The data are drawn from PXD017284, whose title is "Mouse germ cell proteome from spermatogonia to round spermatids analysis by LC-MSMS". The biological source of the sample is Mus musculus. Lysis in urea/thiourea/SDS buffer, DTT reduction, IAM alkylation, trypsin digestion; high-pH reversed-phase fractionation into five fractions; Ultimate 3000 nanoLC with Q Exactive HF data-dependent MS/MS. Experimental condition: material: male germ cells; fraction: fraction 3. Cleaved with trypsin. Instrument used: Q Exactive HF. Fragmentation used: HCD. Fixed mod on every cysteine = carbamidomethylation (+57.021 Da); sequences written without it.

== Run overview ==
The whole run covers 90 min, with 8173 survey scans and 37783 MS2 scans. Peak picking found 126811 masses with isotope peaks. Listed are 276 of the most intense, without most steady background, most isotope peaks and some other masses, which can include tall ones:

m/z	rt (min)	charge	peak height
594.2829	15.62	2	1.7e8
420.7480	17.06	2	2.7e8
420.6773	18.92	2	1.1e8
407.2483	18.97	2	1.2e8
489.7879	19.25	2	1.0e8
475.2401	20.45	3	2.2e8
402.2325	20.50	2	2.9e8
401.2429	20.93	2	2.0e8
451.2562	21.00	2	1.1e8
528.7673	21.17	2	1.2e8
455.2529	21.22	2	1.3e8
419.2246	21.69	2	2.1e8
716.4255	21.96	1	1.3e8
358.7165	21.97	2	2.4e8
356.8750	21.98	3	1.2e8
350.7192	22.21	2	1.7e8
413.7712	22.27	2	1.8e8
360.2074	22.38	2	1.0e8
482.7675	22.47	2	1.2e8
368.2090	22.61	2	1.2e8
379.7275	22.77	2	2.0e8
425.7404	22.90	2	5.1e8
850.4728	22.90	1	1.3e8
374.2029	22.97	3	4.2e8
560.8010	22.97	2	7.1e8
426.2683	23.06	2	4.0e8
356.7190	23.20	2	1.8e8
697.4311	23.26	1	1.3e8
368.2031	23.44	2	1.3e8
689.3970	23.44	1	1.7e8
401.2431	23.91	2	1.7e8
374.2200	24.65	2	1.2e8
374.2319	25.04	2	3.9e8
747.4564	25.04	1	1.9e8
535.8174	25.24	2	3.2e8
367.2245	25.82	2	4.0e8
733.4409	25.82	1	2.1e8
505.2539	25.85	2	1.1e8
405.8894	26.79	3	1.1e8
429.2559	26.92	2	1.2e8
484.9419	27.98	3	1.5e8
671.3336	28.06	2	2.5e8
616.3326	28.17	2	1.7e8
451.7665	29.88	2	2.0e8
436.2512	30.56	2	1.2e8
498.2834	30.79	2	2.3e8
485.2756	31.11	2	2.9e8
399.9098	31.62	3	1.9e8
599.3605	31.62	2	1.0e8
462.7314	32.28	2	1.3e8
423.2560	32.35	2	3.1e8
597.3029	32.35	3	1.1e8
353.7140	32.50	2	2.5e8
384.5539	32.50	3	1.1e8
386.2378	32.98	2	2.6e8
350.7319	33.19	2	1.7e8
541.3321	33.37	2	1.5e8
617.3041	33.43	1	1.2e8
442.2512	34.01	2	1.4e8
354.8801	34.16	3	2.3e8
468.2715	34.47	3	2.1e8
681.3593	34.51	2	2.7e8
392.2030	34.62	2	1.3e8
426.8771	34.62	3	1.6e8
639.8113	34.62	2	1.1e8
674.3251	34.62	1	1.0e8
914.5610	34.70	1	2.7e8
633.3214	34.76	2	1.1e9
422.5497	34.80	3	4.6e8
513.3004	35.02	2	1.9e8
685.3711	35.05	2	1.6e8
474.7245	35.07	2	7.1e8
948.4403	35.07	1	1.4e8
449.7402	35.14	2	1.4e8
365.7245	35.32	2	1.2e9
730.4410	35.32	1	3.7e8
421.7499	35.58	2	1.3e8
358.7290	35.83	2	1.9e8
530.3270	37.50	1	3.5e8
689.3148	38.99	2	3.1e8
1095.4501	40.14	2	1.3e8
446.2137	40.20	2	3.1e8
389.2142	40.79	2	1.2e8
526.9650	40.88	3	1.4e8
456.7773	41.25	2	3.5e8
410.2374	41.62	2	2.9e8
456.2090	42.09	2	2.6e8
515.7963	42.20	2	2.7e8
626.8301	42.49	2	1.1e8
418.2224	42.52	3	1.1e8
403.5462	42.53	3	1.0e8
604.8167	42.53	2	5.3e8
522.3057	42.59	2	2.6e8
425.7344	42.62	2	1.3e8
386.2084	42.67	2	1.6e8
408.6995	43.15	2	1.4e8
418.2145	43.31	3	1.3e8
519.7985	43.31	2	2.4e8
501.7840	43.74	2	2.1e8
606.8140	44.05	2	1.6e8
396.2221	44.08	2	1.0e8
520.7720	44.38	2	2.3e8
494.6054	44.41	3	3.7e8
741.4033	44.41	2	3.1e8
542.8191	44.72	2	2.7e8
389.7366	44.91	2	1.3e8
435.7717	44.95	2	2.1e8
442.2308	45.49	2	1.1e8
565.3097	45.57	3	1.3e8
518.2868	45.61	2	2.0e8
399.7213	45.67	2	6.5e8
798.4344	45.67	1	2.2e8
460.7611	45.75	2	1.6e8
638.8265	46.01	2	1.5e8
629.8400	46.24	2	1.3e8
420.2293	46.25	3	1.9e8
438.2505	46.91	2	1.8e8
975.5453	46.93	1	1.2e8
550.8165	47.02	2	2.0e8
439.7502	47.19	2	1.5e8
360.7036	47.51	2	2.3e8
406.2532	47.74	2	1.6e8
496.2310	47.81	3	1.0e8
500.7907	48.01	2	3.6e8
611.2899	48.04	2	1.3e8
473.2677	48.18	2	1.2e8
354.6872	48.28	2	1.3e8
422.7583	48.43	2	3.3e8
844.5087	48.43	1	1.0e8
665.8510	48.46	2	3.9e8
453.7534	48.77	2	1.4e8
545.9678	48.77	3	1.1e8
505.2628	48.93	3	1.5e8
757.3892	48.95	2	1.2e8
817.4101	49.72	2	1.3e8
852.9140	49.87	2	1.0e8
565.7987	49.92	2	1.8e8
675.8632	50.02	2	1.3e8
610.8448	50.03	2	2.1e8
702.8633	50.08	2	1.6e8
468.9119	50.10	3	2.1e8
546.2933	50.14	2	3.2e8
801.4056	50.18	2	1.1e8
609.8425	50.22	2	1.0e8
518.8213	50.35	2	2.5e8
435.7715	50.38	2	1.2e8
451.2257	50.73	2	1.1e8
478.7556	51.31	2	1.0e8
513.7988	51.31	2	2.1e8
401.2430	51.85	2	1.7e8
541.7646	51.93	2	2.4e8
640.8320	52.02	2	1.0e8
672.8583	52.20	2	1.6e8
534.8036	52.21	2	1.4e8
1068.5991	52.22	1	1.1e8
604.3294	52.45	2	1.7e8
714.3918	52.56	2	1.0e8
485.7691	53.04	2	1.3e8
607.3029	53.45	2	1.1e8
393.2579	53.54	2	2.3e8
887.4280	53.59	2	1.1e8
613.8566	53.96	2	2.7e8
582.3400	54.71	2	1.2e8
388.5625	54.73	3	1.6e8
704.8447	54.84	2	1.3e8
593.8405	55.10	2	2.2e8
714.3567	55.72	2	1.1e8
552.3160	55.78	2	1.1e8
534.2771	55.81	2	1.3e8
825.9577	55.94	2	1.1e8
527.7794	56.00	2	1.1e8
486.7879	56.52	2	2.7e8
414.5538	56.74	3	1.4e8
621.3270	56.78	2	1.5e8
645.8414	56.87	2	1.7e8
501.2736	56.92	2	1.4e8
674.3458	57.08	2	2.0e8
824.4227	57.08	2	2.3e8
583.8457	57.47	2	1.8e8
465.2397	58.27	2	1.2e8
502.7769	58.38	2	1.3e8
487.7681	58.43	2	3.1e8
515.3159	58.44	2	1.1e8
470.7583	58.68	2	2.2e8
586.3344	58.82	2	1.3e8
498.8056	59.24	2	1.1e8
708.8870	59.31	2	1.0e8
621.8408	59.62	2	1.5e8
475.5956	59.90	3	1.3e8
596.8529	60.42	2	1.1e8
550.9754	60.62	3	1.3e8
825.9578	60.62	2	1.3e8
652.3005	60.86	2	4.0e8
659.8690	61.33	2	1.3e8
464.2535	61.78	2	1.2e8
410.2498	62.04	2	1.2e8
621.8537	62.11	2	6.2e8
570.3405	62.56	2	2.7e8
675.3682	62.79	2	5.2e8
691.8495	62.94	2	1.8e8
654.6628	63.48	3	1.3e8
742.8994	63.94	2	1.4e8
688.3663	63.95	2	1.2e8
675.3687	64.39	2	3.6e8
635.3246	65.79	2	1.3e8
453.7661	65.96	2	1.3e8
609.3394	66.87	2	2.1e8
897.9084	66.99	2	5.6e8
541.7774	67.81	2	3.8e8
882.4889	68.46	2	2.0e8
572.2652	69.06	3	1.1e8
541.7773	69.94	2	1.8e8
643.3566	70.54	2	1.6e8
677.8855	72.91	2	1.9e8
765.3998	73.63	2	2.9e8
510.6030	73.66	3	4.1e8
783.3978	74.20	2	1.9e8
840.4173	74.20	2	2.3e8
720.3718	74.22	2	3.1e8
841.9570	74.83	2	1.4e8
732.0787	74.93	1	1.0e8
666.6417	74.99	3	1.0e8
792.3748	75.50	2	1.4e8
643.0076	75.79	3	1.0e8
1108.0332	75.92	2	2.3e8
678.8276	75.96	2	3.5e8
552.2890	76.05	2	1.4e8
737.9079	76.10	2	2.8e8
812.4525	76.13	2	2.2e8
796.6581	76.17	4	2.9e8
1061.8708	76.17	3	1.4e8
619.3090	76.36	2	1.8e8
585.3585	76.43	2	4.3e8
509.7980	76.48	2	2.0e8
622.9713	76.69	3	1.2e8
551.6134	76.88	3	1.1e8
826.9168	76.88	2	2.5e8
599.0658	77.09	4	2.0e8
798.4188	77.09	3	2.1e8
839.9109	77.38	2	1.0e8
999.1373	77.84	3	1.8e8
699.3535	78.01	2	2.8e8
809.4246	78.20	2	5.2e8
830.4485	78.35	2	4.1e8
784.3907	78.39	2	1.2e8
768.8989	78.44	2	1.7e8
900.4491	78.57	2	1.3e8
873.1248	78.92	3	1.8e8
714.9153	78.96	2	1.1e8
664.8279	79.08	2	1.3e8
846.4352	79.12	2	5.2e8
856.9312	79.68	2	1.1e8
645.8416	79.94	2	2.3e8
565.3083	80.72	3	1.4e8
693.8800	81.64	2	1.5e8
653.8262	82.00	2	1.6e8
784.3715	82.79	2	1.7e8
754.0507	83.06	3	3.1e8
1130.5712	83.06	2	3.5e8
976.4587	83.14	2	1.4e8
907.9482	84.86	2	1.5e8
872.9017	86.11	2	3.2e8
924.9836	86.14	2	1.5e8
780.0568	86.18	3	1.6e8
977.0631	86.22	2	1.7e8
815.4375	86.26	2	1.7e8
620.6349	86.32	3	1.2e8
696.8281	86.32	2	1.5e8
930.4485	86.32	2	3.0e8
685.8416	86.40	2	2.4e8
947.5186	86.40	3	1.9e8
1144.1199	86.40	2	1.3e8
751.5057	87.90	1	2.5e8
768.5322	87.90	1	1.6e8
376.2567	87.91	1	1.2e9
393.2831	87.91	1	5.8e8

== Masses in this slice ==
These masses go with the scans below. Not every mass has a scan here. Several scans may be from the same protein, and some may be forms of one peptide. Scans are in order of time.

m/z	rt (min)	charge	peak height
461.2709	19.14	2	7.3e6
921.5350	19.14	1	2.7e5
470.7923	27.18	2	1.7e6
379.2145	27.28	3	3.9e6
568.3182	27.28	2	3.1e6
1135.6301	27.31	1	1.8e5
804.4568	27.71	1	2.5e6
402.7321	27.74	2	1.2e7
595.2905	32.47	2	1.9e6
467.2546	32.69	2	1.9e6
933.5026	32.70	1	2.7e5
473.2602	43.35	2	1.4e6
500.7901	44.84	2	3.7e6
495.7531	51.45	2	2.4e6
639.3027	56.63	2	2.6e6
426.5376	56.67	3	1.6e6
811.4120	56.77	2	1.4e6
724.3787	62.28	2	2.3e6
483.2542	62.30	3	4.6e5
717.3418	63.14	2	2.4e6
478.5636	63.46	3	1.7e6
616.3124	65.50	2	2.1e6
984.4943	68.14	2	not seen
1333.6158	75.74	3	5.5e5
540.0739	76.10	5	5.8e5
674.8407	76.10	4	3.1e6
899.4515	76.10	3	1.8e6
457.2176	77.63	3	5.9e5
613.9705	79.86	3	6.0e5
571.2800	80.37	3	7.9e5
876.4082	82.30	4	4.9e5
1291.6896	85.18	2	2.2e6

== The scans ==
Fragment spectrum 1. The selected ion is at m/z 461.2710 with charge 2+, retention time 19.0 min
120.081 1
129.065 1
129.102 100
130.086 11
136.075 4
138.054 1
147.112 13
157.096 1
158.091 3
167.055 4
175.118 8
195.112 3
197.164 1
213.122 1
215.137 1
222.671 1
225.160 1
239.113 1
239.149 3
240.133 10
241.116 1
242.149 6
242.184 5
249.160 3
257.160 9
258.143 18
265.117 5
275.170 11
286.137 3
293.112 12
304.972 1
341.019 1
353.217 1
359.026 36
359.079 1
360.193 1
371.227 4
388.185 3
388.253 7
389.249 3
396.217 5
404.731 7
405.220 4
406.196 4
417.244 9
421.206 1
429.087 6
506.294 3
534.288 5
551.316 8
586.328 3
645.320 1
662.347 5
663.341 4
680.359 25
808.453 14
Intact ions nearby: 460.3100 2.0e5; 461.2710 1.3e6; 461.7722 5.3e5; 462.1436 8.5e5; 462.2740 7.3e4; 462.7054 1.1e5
Rank 1: IKEYIQK (0.99)
Peak annotations:
129.102  y1-18
680.359  y5
258.143  y2-17
808.453  y6
147.112  y1
130.086  y1-17
275.170  y2
257.160  y2-18
551.316  y4
404.731  y6^2
388.253  y3
662.347  y5-18
534.288  b4
396.217  y6-17^2
242.184  b2
136.075  Imm-Y
371.227  b3
406.196  int EYI
388.185  int EYI-18
506.294  a4
353.217  b3-18
225.160  b2-17
421.206  int KEY

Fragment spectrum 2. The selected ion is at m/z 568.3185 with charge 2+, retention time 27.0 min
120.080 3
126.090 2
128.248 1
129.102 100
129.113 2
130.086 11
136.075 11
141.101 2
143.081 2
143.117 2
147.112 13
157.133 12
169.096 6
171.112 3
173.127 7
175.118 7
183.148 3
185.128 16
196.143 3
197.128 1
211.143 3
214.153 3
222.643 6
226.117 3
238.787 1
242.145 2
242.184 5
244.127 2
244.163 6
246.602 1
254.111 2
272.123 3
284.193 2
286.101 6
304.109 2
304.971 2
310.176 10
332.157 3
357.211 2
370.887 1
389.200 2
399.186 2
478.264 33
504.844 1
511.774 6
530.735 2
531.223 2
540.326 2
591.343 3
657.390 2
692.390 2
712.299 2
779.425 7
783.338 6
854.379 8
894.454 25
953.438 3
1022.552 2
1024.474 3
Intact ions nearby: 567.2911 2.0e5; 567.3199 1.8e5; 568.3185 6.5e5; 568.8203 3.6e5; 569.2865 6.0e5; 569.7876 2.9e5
Rank 1: IKDSTLPAYK (0.99)
Peak annotations:
129.102  y1-18
478.264  y4
894.454  y8
147.112  y1
136.075  Imm-Y
130.086  y1-17
310.176  y2
779.425  y7
511.774  y9^2
242.184  b2
591.343  y5
332.157  int PAY
692.390  y6
357.211  b3
1022.552  y9
Likely also present: IAVAAQNCYK [z=2] - b2 185.128, b3 284.193, y5 712.299, y6 783.338, y7 854.379

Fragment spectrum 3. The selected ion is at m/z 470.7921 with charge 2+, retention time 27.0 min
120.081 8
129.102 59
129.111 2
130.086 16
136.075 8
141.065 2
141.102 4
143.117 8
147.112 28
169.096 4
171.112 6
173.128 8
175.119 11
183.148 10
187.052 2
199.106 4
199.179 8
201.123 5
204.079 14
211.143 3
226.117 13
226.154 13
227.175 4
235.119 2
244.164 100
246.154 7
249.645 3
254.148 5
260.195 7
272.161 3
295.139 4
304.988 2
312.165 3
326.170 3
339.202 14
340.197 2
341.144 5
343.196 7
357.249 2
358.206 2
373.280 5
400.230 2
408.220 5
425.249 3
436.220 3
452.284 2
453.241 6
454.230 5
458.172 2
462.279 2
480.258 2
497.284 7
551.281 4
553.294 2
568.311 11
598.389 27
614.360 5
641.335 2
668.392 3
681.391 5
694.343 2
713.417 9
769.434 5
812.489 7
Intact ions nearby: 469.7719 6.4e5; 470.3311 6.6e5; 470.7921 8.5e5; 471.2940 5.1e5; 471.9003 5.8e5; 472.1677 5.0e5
Rank 1: KVDPQLLK (0.99)
Peak annotations:
129.102  y1-18
147.112  y1
598.389  y5
130.086  y1-17
339.202  int PQL
568.311  b5
713.417  y6
812.489  y7
260.195  y2
343.196  b3
454.230  int DPQL
341.144  int DPQ
373.280  y3
681.391  b6
551.281  b5-17
326.170  b3-17
211.143  b2-17
452.284  int PQLL
462.279  prec-17^2

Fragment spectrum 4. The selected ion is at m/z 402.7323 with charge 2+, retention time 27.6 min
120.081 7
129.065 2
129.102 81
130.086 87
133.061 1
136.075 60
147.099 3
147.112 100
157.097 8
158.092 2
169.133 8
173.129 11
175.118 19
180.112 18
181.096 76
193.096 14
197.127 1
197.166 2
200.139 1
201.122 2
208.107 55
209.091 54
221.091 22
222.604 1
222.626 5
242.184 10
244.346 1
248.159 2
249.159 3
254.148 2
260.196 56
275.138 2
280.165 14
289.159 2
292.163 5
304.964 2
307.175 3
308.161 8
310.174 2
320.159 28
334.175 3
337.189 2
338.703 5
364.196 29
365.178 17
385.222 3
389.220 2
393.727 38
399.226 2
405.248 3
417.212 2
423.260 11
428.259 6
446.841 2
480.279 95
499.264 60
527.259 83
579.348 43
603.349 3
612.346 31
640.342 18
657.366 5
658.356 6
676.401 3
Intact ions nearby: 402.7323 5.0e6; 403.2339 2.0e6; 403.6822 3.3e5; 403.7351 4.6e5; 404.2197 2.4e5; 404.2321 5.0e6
Rank 1: QPVGYLK (0.99)
Peak annotations:
147.112  y1
480.279  y4
130.086  y1-17
527.259  b5-18
129.102  y1-18
136.075  Imm-Y
260.196  y2
208.107  b2-18
209.091  b2-17
579.348  y5
393.727  prec-18^2
364.196  b4-18
320.159  int VGY
221.091  int GY
640.342  b6-18
365.178  b4-17
193.096  int GY-28
423.260  y3
242.184  y2-18
308.161  b3-17
169.133  int PV-28
157.097  int VG
658.356  b6
338.703  y6^2
334.175  int GYL
405.248  y3-18
676.401  y6
307.175  b3-18
417.212  int PVGY
254.148  int PVG
197.127  int PV

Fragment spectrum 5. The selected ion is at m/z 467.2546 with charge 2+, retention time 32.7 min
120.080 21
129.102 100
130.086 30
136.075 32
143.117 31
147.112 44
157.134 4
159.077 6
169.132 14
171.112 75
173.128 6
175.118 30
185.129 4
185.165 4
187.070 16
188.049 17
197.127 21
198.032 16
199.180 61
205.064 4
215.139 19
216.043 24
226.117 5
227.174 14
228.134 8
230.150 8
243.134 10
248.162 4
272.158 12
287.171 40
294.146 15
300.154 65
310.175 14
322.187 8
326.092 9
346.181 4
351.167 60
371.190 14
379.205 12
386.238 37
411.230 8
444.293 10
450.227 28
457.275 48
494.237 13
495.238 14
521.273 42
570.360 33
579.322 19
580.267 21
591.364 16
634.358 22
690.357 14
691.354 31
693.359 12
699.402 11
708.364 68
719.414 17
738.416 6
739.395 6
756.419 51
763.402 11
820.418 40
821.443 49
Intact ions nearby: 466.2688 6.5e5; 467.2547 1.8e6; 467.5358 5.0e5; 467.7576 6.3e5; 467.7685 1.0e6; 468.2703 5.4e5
Rank 1: LGELAVGM[+15.9949]K (0.99)
Peak annotations:
129.102  y1-18
171.112  b2
300.154  b3
351.167  y3
756.419  y8-64
457.275  y5-64
147.112  y1
521.273  y5
287.171  y3-64
820.418  y8
386.238  y4-64
570.360  y6-64
143.117  a2
130.086  y1-17
634.358  y6
294.146  y2
371.190  int GELA
272.158  a3
763.402  y7
699.402  y7-64
230.150  y2-64
228.134  int AVG

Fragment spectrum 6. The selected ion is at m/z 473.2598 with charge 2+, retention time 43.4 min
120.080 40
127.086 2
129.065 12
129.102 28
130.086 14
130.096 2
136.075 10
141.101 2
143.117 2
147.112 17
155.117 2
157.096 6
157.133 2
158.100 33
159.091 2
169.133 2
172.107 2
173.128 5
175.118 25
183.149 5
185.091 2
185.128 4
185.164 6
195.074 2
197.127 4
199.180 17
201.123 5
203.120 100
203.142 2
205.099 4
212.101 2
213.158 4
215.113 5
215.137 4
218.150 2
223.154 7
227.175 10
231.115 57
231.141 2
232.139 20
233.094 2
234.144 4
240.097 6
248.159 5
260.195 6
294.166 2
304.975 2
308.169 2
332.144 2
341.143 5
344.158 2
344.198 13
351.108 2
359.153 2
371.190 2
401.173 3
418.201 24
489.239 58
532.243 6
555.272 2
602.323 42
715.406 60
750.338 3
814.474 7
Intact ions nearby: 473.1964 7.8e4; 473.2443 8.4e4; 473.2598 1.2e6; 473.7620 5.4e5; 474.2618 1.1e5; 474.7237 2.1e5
Rank 1: MVLLAGEGR (0.99)
Peak annotations:
203.120  a2
715.406  y7
489.239  y5
231.115  b2
602.323  y6
175.118  y1
418.201  y4
232.139  y2
199.180  int LL-28
344.198  b3
129.065  int AG
227.175  int LL
814.474  y8
185.164  int VL-28
215.113  y2-17
213.158  int VL
185.128  int LA
401.173  y4-17
371.190  int LAGE
157.133  int LA-28
344.158  y3-17

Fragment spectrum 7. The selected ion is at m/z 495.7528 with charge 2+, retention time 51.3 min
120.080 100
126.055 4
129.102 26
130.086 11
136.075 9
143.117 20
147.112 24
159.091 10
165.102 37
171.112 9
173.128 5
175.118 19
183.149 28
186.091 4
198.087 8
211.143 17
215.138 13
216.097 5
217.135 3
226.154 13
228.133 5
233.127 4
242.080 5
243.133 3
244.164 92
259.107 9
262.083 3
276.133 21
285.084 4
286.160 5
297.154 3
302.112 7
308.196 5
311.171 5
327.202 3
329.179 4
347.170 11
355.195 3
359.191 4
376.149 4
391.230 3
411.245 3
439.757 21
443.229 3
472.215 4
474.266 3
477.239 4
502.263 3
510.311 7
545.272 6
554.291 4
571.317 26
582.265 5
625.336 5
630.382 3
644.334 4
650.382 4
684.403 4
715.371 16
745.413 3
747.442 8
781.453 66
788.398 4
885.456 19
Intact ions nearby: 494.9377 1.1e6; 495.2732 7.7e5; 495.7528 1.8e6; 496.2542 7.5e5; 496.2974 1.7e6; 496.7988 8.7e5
Rank 1: FQAVWDPK (0.99)
Peak annotations:
120.080  Imm-F
244.164  y2
129.102  y1-18
147.112  y1
276.133  b2
715.371  y6
226.154  y2-18
347.170  b3
130.086  y1-17
159.091  Imm-W
259.107  b2-17
545.272  y4
359.191  y3
472.215  int AVWD
644.334  y5
Likely also present: LPPLPAVER [z=2] - y1 175.118, b2 211.143, b3 308.196, y4 474.266, y5 571.317, y6 684.403, y7 781.453

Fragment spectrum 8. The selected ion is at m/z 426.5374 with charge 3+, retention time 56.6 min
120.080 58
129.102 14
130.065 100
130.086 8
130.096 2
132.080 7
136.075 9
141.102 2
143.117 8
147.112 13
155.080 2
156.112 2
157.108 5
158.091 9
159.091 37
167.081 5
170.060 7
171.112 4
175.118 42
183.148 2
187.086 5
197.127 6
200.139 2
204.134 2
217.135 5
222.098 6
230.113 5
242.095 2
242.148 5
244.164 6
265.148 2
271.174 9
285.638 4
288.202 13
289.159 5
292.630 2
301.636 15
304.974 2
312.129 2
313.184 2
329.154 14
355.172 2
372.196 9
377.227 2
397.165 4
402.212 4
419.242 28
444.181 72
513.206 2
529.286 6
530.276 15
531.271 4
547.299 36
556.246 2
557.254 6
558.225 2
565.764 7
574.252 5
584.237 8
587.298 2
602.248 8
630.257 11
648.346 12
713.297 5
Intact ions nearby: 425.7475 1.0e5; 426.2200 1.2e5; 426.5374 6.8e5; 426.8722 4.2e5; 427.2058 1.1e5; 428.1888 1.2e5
Rank 1: RGDDWTQMLR (0.99)
Peak annotations:
444.181  b4
175.118  y1
159.091  Imm-W
547.299  y4
419.242  y3
530.276  y4-17
329.154  b3
288.202  y2
648.346  y5
630.257  b5
271.174  y2-17
158.091  y1-17
529.286  y4-18
713.297  b6-18
157.108  y1-18
230.113  int TQ
402.212  y3-17
312.129  b3-17

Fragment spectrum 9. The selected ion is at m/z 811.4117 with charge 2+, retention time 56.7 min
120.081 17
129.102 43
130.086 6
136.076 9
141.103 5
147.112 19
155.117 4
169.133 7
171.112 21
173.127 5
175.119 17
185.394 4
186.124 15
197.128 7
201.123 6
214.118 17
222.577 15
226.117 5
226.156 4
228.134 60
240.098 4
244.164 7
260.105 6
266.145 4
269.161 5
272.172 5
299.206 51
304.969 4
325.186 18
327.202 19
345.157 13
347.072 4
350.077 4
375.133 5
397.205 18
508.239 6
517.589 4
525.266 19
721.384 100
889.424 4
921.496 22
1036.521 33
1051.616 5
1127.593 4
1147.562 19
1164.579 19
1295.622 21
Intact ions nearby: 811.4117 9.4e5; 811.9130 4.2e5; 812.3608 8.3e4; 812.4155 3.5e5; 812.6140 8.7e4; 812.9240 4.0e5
Rank 1: IGGVMQDSLPVQSYK (0.99)
Peak annotations:
721.384  y6
228.134  b3
299.206  a4
129.102  y1-18
1036.521  y9
921.496  y8
171.112  b2
1295.622  y11
327.202  b4
1147.562  y10-17
147.112  y1
525.266  y4
1164.579  y10
397.205  y3
325.186  int PVQ
214.118  int GGV
345.157  int GGVM
136.076  Imm-Y
197.128  int PV
169.133  int PV-28
201.123  int SL
508.239  y4-17
260.105  int MQ
130.086  y1-17
173.127  int SL-28
375.133  int MQD

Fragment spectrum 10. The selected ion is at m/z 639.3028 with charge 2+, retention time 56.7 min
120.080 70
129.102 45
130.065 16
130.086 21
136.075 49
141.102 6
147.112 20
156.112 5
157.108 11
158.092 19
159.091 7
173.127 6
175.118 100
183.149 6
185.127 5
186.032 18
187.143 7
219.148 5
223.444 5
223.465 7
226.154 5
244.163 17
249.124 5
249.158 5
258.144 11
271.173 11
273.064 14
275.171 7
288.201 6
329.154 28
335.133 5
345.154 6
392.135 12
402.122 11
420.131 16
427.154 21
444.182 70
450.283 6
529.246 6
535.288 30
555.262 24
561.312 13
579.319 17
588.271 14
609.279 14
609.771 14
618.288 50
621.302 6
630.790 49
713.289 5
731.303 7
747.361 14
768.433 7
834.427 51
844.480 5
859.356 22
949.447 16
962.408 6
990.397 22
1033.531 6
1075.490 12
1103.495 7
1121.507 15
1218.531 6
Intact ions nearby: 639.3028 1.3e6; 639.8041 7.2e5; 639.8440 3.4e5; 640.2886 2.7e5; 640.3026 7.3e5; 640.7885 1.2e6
The same neutral mass as scan 8, in a different charge state and at about the same time. The peaks in common include that scan's b3, b4, y1 and y2.
Rank 1: RGDDWTQMLR (0.99)
Peak annotations:
175.118  y1
444.182  b4
834.427  y6
630.790  prec-17^2
329.154  b3
859.356  b7
990.397  b8
427.154  b4-17
158.092  y1-17
949.447  y7
1121.507  y9
1075.490  a9
157.108  y1-18
271.173  y2-17
159.091  Imm-W
1103.495  b9
731.303  b6
962.408  a8
288.201  y2
713.289  b6-18

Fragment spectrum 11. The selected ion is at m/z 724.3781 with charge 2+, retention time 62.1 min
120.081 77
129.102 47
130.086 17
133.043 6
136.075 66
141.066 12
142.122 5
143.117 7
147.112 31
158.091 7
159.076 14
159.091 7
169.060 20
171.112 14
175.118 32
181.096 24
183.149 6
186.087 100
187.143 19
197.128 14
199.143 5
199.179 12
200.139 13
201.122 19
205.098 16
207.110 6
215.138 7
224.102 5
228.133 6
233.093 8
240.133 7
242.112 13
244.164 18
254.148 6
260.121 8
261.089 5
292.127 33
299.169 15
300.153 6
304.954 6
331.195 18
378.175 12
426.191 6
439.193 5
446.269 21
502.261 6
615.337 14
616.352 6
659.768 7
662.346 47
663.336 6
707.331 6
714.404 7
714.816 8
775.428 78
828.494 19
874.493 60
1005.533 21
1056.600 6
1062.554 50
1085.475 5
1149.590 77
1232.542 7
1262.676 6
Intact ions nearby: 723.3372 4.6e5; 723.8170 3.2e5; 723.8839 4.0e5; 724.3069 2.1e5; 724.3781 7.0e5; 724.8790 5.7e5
Rank 1: ANLSGMVISEATVR (0.99)
Peak annotations:
186.087  b2
775.428  y7
1149.590  y11
874.493  y8
1062.554  y10
662.346  y6
175.118  y1
446.269  y4
1005.533  y9
169.060  b2-17
201.122  int LS
299.169  b3
200.139  int NL-28
158.091  a2
228.133  int NL
426.191  b5-17
1262.676  y12

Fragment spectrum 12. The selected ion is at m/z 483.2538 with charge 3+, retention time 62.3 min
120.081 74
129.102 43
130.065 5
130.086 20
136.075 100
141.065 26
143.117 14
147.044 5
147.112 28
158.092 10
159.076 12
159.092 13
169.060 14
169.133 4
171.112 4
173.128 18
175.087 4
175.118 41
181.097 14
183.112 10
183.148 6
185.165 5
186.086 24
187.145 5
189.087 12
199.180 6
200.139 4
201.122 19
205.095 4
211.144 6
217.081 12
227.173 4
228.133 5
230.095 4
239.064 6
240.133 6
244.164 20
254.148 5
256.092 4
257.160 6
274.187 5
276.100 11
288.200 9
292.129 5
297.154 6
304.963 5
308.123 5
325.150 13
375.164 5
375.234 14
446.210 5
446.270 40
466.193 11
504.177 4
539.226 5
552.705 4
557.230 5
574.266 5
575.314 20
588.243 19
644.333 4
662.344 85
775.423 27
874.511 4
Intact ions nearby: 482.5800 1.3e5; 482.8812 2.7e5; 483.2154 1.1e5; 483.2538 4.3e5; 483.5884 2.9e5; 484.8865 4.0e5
The same neutral mass as scan 11, in a different charge state and at about the same time. The peaks in common include scan 11's b2, y1, y4, y6 and y7.
Rank 1: ANLSGMVISEATVR (0.99)
Peak annotations:
662.344  y6
175.118  y1
446.270  y4
775.423  y7
186.086  b2
575.314  y5
375.234  y3
169.060  b2-17
276.100  int SGM
158.092  a2
257.160  y2-17
574.266  b6
557.230  b6-17
274.187  y2
644.333  y6-18

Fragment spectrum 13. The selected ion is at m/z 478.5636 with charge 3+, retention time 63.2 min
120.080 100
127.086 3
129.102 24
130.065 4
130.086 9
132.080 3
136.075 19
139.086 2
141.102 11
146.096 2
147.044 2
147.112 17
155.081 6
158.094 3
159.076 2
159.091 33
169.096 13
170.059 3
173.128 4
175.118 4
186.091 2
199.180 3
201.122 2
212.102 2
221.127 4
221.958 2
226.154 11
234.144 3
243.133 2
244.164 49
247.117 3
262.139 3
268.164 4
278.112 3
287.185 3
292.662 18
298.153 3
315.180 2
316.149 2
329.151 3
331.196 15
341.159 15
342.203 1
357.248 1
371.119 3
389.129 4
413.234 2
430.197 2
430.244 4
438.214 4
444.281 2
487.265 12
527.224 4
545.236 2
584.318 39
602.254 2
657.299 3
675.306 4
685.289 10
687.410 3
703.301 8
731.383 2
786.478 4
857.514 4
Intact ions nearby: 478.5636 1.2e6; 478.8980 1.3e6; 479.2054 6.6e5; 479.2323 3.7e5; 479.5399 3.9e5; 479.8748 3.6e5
Rank 1: KWDN[+0.9840]GTFPGWPK (0.98)
Peak annotations:
120.080  Imm-F
244.164  y2
584.318  y5
159.091  Imm-W
129.102  y1-18
292.662  y5^2
147.112  y1
341.159  int PGW
487.265  y4
226.154  y2-18
685.289  b6-18
130.086  y1-17
703.301  b6
155.081  int PG
675.306  a6
527.224  b4-18
389.129  int DN[+0.9840]GT
438.214  int PGWP
430.244  y3
298.153  b2-17
127.086  int PG-28
158.094  b2^2
287.185  a2
602.254  b5
545.236  b4
731.383  y6
159.076  int GT
315.180  b2

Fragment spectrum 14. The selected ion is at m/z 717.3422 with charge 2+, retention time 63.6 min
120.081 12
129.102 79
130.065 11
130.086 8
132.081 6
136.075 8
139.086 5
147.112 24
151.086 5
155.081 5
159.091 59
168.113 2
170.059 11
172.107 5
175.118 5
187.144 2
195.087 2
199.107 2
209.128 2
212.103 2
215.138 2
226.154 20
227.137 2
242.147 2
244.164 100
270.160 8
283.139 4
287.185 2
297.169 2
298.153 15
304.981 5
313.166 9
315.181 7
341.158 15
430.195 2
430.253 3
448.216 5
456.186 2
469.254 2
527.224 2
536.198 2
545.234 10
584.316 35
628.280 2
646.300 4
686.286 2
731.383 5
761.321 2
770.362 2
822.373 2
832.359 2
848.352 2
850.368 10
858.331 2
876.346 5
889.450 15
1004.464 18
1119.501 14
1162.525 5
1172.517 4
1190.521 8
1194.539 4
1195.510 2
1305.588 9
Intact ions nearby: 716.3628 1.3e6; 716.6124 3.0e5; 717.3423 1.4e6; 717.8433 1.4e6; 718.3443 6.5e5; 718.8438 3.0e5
The same neutral mass as scan 13, at another charge and at about the same time. The peaks in common include that scan's b2, b4, y1, y2, y5 and y6.
Rank 1: KWDN[+0.9840]GTFPGWPK (0.99)
Peak annotations:
244.164  y2
129.102  y1-18
159.091  Imm-W
584.316  y5
147.112  y1
226.154  y2-18
341.158  int PGW
298.153  b2-17
889.450  y8
1119.501  y10
120.081  Imm-F
545.234  b4
850.368  b7
1305.588  y11
1190.521  b10
130.086  y1-17
315.181  b2
155.081  int PG
1162.525  a10
731.383  y6
1172.517  b10-18
227.137  y2-17
287.185  a2
832.359  b7-18
469.254  y4-18
297.169  b2-18
822.373  a7
527.224  b4-18

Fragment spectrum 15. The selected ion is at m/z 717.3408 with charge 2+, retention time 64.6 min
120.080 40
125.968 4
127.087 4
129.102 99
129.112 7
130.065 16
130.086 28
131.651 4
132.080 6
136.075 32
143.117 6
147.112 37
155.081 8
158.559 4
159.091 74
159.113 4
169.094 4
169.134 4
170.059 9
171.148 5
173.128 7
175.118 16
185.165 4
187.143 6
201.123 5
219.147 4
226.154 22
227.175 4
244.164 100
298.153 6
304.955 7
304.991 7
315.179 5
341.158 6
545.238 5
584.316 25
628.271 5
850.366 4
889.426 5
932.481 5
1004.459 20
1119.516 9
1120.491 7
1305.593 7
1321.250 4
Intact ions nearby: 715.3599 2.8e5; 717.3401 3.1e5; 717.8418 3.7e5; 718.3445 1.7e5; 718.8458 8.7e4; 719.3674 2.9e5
Same neutral mass as scan 13, in a different charge state. Recurring here: scan 13's b2, b4, y1, y2 and y5.
Rank 1: KWDN[+0.9840]GTFPGWPK (0.95)
Peak annotations:
244.164  y2
129.102  y1-18
159.091  Imm-W
120.080  Imm-F
147.112  y1
130.086  y1-17
584.316  y5
226.154  y2-18
1004.459  b9
1119.516  y10
155.081  int PG
1305.593  y11
298.153  b2-17
341.158  int PGW
545.238  b4
315.179  b2
127.087  int PG-28
850.366  b7

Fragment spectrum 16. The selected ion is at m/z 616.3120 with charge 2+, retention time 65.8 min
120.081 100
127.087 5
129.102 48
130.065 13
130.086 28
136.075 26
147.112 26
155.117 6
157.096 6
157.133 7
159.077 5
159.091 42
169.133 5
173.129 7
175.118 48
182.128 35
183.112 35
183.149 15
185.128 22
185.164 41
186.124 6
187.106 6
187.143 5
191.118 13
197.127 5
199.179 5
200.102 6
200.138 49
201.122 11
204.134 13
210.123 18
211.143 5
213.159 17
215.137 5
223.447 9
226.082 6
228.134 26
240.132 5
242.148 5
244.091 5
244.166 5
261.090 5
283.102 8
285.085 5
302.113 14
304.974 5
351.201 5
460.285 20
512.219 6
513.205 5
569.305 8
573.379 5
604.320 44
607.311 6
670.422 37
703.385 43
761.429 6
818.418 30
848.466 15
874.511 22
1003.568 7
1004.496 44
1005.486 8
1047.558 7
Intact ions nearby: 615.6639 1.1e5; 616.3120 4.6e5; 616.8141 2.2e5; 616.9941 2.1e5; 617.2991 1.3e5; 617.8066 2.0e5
Rank 1: QVWDVGMLQR (0.99)
Peak annotations:
200.138  a2
175.118  y1
604.320  y5
1004.496  y8
703.385  y6
159.091  Imm-W
818.418  y7
228.134  b2
210.123  b2-18
607.311  prec-18^2
512.219  b4-17

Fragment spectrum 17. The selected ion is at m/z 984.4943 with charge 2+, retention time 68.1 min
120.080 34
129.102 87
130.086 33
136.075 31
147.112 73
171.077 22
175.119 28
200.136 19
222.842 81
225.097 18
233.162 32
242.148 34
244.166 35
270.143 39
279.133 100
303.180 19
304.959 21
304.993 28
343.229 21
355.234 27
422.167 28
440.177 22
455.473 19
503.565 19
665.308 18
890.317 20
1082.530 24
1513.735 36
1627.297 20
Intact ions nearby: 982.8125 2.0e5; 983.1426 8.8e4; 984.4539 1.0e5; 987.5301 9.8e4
Rank 1: no peptide assigned

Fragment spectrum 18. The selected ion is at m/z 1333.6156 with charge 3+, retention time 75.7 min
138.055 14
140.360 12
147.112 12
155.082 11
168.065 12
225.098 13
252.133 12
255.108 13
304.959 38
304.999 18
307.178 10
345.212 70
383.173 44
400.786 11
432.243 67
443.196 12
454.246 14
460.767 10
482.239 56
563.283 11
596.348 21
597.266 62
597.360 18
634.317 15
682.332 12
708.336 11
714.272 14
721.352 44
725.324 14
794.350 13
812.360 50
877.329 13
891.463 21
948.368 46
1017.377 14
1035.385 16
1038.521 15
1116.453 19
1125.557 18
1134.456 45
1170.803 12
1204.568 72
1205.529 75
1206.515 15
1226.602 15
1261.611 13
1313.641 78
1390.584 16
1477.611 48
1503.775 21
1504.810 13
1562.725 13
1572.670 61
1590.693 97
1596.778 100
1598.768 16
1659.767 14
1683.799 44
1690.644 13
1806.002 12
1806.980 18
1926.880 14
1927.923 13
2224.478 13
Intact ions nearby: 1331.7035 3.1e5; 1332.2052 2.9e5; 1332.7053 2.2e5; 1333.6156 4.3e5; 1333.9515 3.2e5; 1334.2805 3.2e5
Rank 1: HSSEESGYASVAGQSLPGPMVDQSPSVSTSFGLSAMSPTK via the M+1 peak (0.99)
Peak annotations:
1596.778  y16
1590.693  b16
1313.641  y13
1204.568  y24^2
345.212  y3
432.243  y4
597.266  int PGPMVD
1572.670  b16-18
482.239  int PGPMV
1477.611  b15
948.368  b9
1134.456  b11
721.352  y7
383.173  int PGPM
1683.799  y17
891.463  y9
1116.453  b11-18
1125.557  y11
1390.584  b14
1035.385  b10
1038.521  y10
634.317  y6
1226.602  y12
1926.880  y19
1017.377  b10-18
714.272  b7
225.098  b2
877.329  b8
443.196  int PMVD
252.133  int PGP
147.112  y1
563.283  y5
155.082  int PG

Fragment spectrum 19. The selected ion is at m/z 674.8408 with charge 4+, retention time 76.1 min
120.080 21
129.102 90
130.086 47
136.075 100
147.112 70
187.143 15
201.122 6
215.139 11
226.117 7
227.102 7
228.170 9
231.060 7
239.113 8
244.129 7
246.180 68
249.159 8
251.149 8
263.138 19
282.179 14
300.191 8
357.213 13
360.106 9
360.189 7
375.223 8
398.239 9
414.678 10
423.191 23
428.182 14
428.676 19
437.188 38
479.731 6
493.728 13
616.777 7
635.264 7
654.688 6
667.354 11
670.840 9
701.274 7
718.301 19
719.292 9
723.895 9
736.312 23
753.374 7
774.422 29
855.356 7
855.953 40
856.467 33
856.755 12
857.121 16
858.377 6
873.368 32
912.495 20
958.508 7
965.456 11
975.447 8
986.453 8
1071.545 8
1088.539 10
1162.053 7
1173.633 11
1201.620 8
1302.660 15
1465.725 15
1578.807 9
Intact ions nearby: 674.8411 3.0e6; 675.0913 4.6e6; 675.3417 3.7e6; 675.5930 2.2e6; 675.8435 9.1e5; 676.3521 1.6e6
Rank 1: KDDEFTHLYTLIVRPDNTYEVK (0.99)
Peak annotations:
136.075  Imm-Y
129.102  y1-18
147.112  y1
246.180  y2
130.086  y1-17
855.953  y14^2
437.188  b7^2
873.368  b7
774.422  y13^2
736.312  b6
120.080  Imm-F
912.495  y15^2
428.676  b7-17^2
718.301  b6-18
187.143  int TL-28
428.182  b7-18^2
357.213  y3-18
493.728  b8^2
856.755  y21^3
965.456  y8
667.354  y11^2
215.139  int TL
719.292  b6-17
723.895  y12^2
228.170  y2-18
251.149  int HL
239.113  int TH
375.223  y3
986.453  b8
226.117  b2-18
244.129  b2
227.102  b2-17
616.777  b10-18^2
231.060  int DD
753.374  y6
635.264  b5
855.356  b7-18

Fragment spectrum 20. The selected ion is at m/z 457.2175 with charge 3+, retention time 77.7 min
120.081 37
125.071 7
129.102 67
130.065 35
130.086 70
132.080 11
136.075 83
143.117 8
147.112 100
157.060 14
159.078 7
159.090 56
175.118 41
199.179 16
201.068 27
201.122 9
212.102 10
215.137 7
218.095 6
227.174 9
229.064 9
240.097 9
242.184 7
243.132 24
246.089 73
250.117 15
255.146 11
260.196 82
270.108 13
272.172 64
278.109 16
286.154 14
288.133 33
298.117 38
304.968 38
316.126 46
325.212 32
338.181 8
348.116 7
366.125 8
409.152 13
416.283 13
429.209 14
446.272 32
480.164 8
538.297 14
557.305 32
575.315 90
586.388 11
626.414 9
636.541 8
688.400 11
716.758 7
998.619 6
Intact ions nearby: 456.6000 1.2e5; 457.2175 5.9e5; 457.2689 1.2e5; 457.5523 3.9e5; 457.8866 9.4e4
Rank 1: MNYSDAIEWLK (0.99)
Peak annotations:
147.112  y1
575.315  y4
136.075  Imm-Y
260.196  y2
246.089  b2
130.086  y1-17
129.102  y1-18
159.090  Imm-W
316.126  int EW
298.117  int EW-18
288.133  int EW-28
557.305  y4-18
446.272  y3
243.132  int IE
429.209  int IEW
409.152  b3
688.400  y5
229.064  b2-17
366.125  int YSD
242.184  y2-18
215.137  int IE-28
348.116  int YSD-18
218.095  a2

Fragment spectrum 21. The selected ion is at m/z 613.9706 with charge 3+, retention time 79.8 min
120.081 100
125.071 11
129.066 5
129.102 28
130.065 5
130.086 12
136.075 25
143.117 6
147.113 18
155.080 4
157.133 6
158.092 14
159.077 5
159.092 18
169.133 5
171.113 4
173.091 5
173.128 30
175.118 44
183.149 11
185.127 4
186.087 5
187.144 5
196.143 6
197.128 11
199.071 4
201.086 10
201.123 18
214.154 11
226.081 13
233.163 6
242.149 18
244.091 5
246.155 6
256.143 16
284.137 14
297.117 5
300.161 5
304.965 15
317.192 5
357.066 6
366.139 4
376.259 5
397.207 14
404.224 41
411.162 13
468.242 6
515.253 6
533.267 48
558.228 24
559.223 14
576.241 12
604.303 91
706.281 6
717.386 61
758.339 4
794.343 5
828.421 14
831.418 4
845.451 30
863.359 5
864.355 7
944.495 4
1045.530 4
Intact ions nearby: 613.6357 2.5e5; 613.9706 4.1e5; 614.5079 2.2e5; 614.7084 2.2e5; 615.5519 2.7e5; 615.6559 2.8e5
Rank 1: ENANFFASLQLAESAAR via the M+1 peak (0.99)
Peak annotations:
120.081  Imm-F
604.303  y6
717.386  y7
533.267  y5
175.118  y1
404.224  y4
845.451  y8
173.128  int SL-28
558.228  b5-18
242.149  int LQ
201.123  int SL
158.092  y1-17
828.421  y8-17
226.081  b2-18
411.162  b4-18
576.241  b5
214.154  int LQ-28
201.086  int AE
864.355  b8-17
246.155  y2
157.133  int LA-28
515.253  y5-18
706.281  b6-17
159.077  int AS
186.087  int NA
794.343  b7
173.091  int AE-28
317.192  y3
297.117  b3-18
244.091  b2
863.359  b8-18
185.127  int LA

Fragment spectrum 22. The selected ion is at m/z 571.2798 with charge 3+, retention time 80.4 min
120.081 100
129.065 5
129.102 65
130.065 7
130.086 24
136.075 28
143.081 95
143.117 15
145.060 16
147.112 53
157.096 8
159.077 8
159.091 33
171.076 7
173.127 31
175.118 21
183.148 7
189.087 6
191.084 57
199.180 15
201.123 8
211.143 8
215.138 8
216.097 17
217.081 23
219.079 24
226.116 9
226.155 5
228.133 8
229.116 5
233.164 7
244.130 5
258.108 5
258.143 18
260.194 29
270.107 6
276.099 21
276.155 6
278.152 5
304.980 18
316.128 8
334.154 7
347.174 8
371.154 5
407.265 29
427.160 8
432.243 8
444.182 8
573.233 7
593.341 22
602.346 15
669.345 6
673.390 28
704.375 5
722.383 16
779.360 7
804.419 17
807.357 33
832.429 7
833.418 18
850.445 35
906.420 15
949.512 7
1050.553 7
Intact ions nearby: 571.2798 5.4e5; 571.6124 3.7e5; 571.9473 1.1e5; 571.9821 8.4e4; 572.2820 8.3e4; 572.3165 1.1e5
Rank 1: SMGVSEATVQEWFLK (0.99)
Peak annotations:
120.081  Imm-F
129.102  y1-18
191.084  a2
147.112  y1
850.445  y6
159.091  Imm-W
173.127  int TV-28
407.265  y3
260.194  y2
219.079  b2
130.086  y1-17
217.081  int SE
593.341  y4
276.099  b3
833.418  y6-17
722.383  y5
226.116  int GVS-18
201.123  int TV
228.133  int VQ
316.128  int EW
444.182  b5-18
157.096  int GV
949.512  y7
832.429  y6-18
1050.553  y8
573.233  b6-18
334.154  int WF
669.345  y11^2
189.087  int SE-28
258.108  int QE
704.375  y5-18
244.130  int GVS

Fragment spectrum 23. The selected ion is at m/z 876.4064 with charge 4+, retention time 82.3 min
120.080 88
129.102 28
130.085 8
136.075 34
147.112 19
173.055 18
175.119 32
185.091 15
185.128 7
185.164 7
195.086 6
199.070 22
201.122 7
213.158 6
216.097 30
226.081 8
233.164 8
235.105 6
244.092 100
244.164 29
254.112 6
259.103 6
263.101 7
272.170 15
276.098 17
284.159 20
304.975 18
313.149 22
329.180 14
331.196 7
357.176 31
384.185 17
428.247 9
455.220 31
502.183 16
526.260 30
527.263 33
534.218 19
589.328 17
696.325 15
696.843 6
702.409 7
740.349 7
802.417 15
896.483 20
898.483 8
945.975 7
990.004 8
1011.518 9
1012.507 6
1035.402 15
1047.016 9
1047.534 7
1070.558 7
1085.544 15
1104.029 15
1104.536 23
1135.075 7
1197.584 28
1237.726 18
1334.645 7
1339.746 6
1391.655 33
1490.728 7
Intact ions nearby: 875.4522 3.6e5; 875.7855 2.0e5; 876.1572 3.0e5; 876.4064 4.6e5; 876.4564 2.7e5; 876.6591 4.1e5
Rank 1: NEGNSPSSFDFLNDSSSLLVGHWDGHLSLVDR via the M+1 peak (0.55); NEGNSPSSFDFLN[+0.9840]DSSSLLVGHWDGHLSLVDR (0.30); something unlisted (0.15)
Either deamidation, or the instrument picked a heavier isotope.
Peak annotations (top candidate):
244.092  b2
120.080  Imm-F
1391.655  y12
175.119  y1
216.097  a2
1197.584  y10
1104.536  y20^2+i
896.483  y8
534.218  int PSSFD
173.055  int DG
589.328  y5
502.183  b5
802.417  y14^2
696.325  y12^2
185.091  int SP
1104.029  y20^2
1035.402  b10
1011.518  y9
1047.016  y19^2
226.081  b2-18
185.164  int LV-28
702.409  y6
263.101  int FD
201.122  int SL
1490.728  y13
1334.645  y11
945.975  y17^2
235.105  int SF
259.103  int GNS
195.086  int GH
213.158  int LV

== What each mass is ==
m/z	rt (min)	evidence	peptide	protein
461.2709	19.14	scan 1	IKEYIQK	Ube2h
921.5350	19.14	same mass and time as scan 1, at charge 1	IKEYIQK	Ube2h
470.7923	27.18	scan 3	KVDPQLLK	Spg11
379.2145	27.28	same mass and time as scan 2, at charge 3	IKDSTLPAYK	Mrpl3
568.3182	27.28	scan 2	IKDSTLPAYK	Mrpl3
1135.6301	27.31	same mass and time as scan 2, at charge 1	IKDSTLPAYK	Mrpl3
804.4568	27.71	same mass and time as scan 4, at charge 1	QPVGYLK	Gtf2f2
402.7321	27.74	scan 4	QPVGYLK	Gtf2f2
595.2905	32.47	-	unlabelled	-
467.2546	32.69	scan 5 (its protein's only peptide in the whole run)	LGELAVGM[+15.9949]K	Zbtb16 (rests on one peptide)
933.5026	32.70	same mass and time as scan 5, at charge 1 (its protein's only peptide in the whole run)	LGELAVGM[+15.9949]K	Zbtb16 (rests on one peptide)
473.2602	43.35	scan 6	MVLLAGEGR	Rhox2a
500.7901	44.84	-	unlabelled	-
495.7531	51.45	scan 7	FQAVWDPK	Wdr76
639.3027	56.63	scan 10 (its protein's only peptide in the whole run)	RGDDWTQMLR	Thnsl2 (rests on one peptide)
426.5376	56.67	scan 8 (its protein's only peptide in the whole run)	RGDDWTQMLR	Thnsl2 (rests on one peptide)
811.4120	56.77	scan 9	IGGVMQDSLPVQSYK	Spg11
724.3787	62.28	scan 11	ANLSGMVISEATVR	Wdr76
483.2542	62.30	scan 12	ANLSGMVISEATVR	Wdr76
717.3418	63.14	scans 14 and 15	KWDN[+0.9840]GTFPGWPK	Sf3a3
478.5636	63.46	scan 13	KWDN[+0.9840]GTFPGWPK	Sf3a3
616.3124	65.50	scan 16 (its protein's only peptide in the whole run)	QVWDVGMLQR	Mvk (rests on one peptide)
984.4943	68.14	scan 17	unlabelled	-
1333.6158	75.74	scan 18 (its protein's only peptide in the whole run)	HSSEESGYASVAGQSLPGPMVDQSPSVSTSFGLSAMSPTK via the M+1 peak	Zbtb16 (rests on one peptide)
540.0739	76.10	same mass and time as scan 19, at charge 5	KDDEFTHLYTLIVRPDNTYEVK	Calr
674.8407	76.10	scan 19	KDDEFTHLYTLIVRPDNTYEVK	Calr
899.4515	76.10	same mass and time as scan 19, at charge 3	KDDEFTHLYTLIVRPDNTYEVK	Calr
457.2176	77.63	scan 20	MNYSDAIEWLK	Nars1
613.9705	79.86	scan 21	ENANFFASLQLAESAAR via the M+1 peak	Wdr76
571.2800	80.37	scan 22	SMGVSEATVQEWFLK	Rhox2a
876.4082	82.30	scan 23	NEGNSPSSFDFLNDSSSLLVGHWDGHLSLVDR via the M+1 peak (uncertain)	Wdr76
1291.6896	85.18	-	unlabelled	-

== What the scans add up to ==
- Scans 3 and 9: 2 peptides of Spatacsin (Spg11, Q3UHA3). These scans cover residues 959-973 and 1102-1109 of its 2430 residues.
- Scans 5 and 18: 2 peptides of Zinc finger and BTB domain containing 16 (Zbtb16, Q3UQ17). These scans cover residues 161-200 and 388-396 of its 673 residues.
- Scans 6 and 22: 2 peptides of Reproductive homeobox 2A (Rhox2a, Q9D4Y3). These scans cover residues 28-36 and 166-180 of its 191 residues.
- Scans 7, 11, 12, 21 and 23: 4 peptides of WD repeat-containing protein 76 (Wdr76, A6PWY4). These scans cover residues 169-185, 295-308, 399-430 and 548-555 of its 622 residues.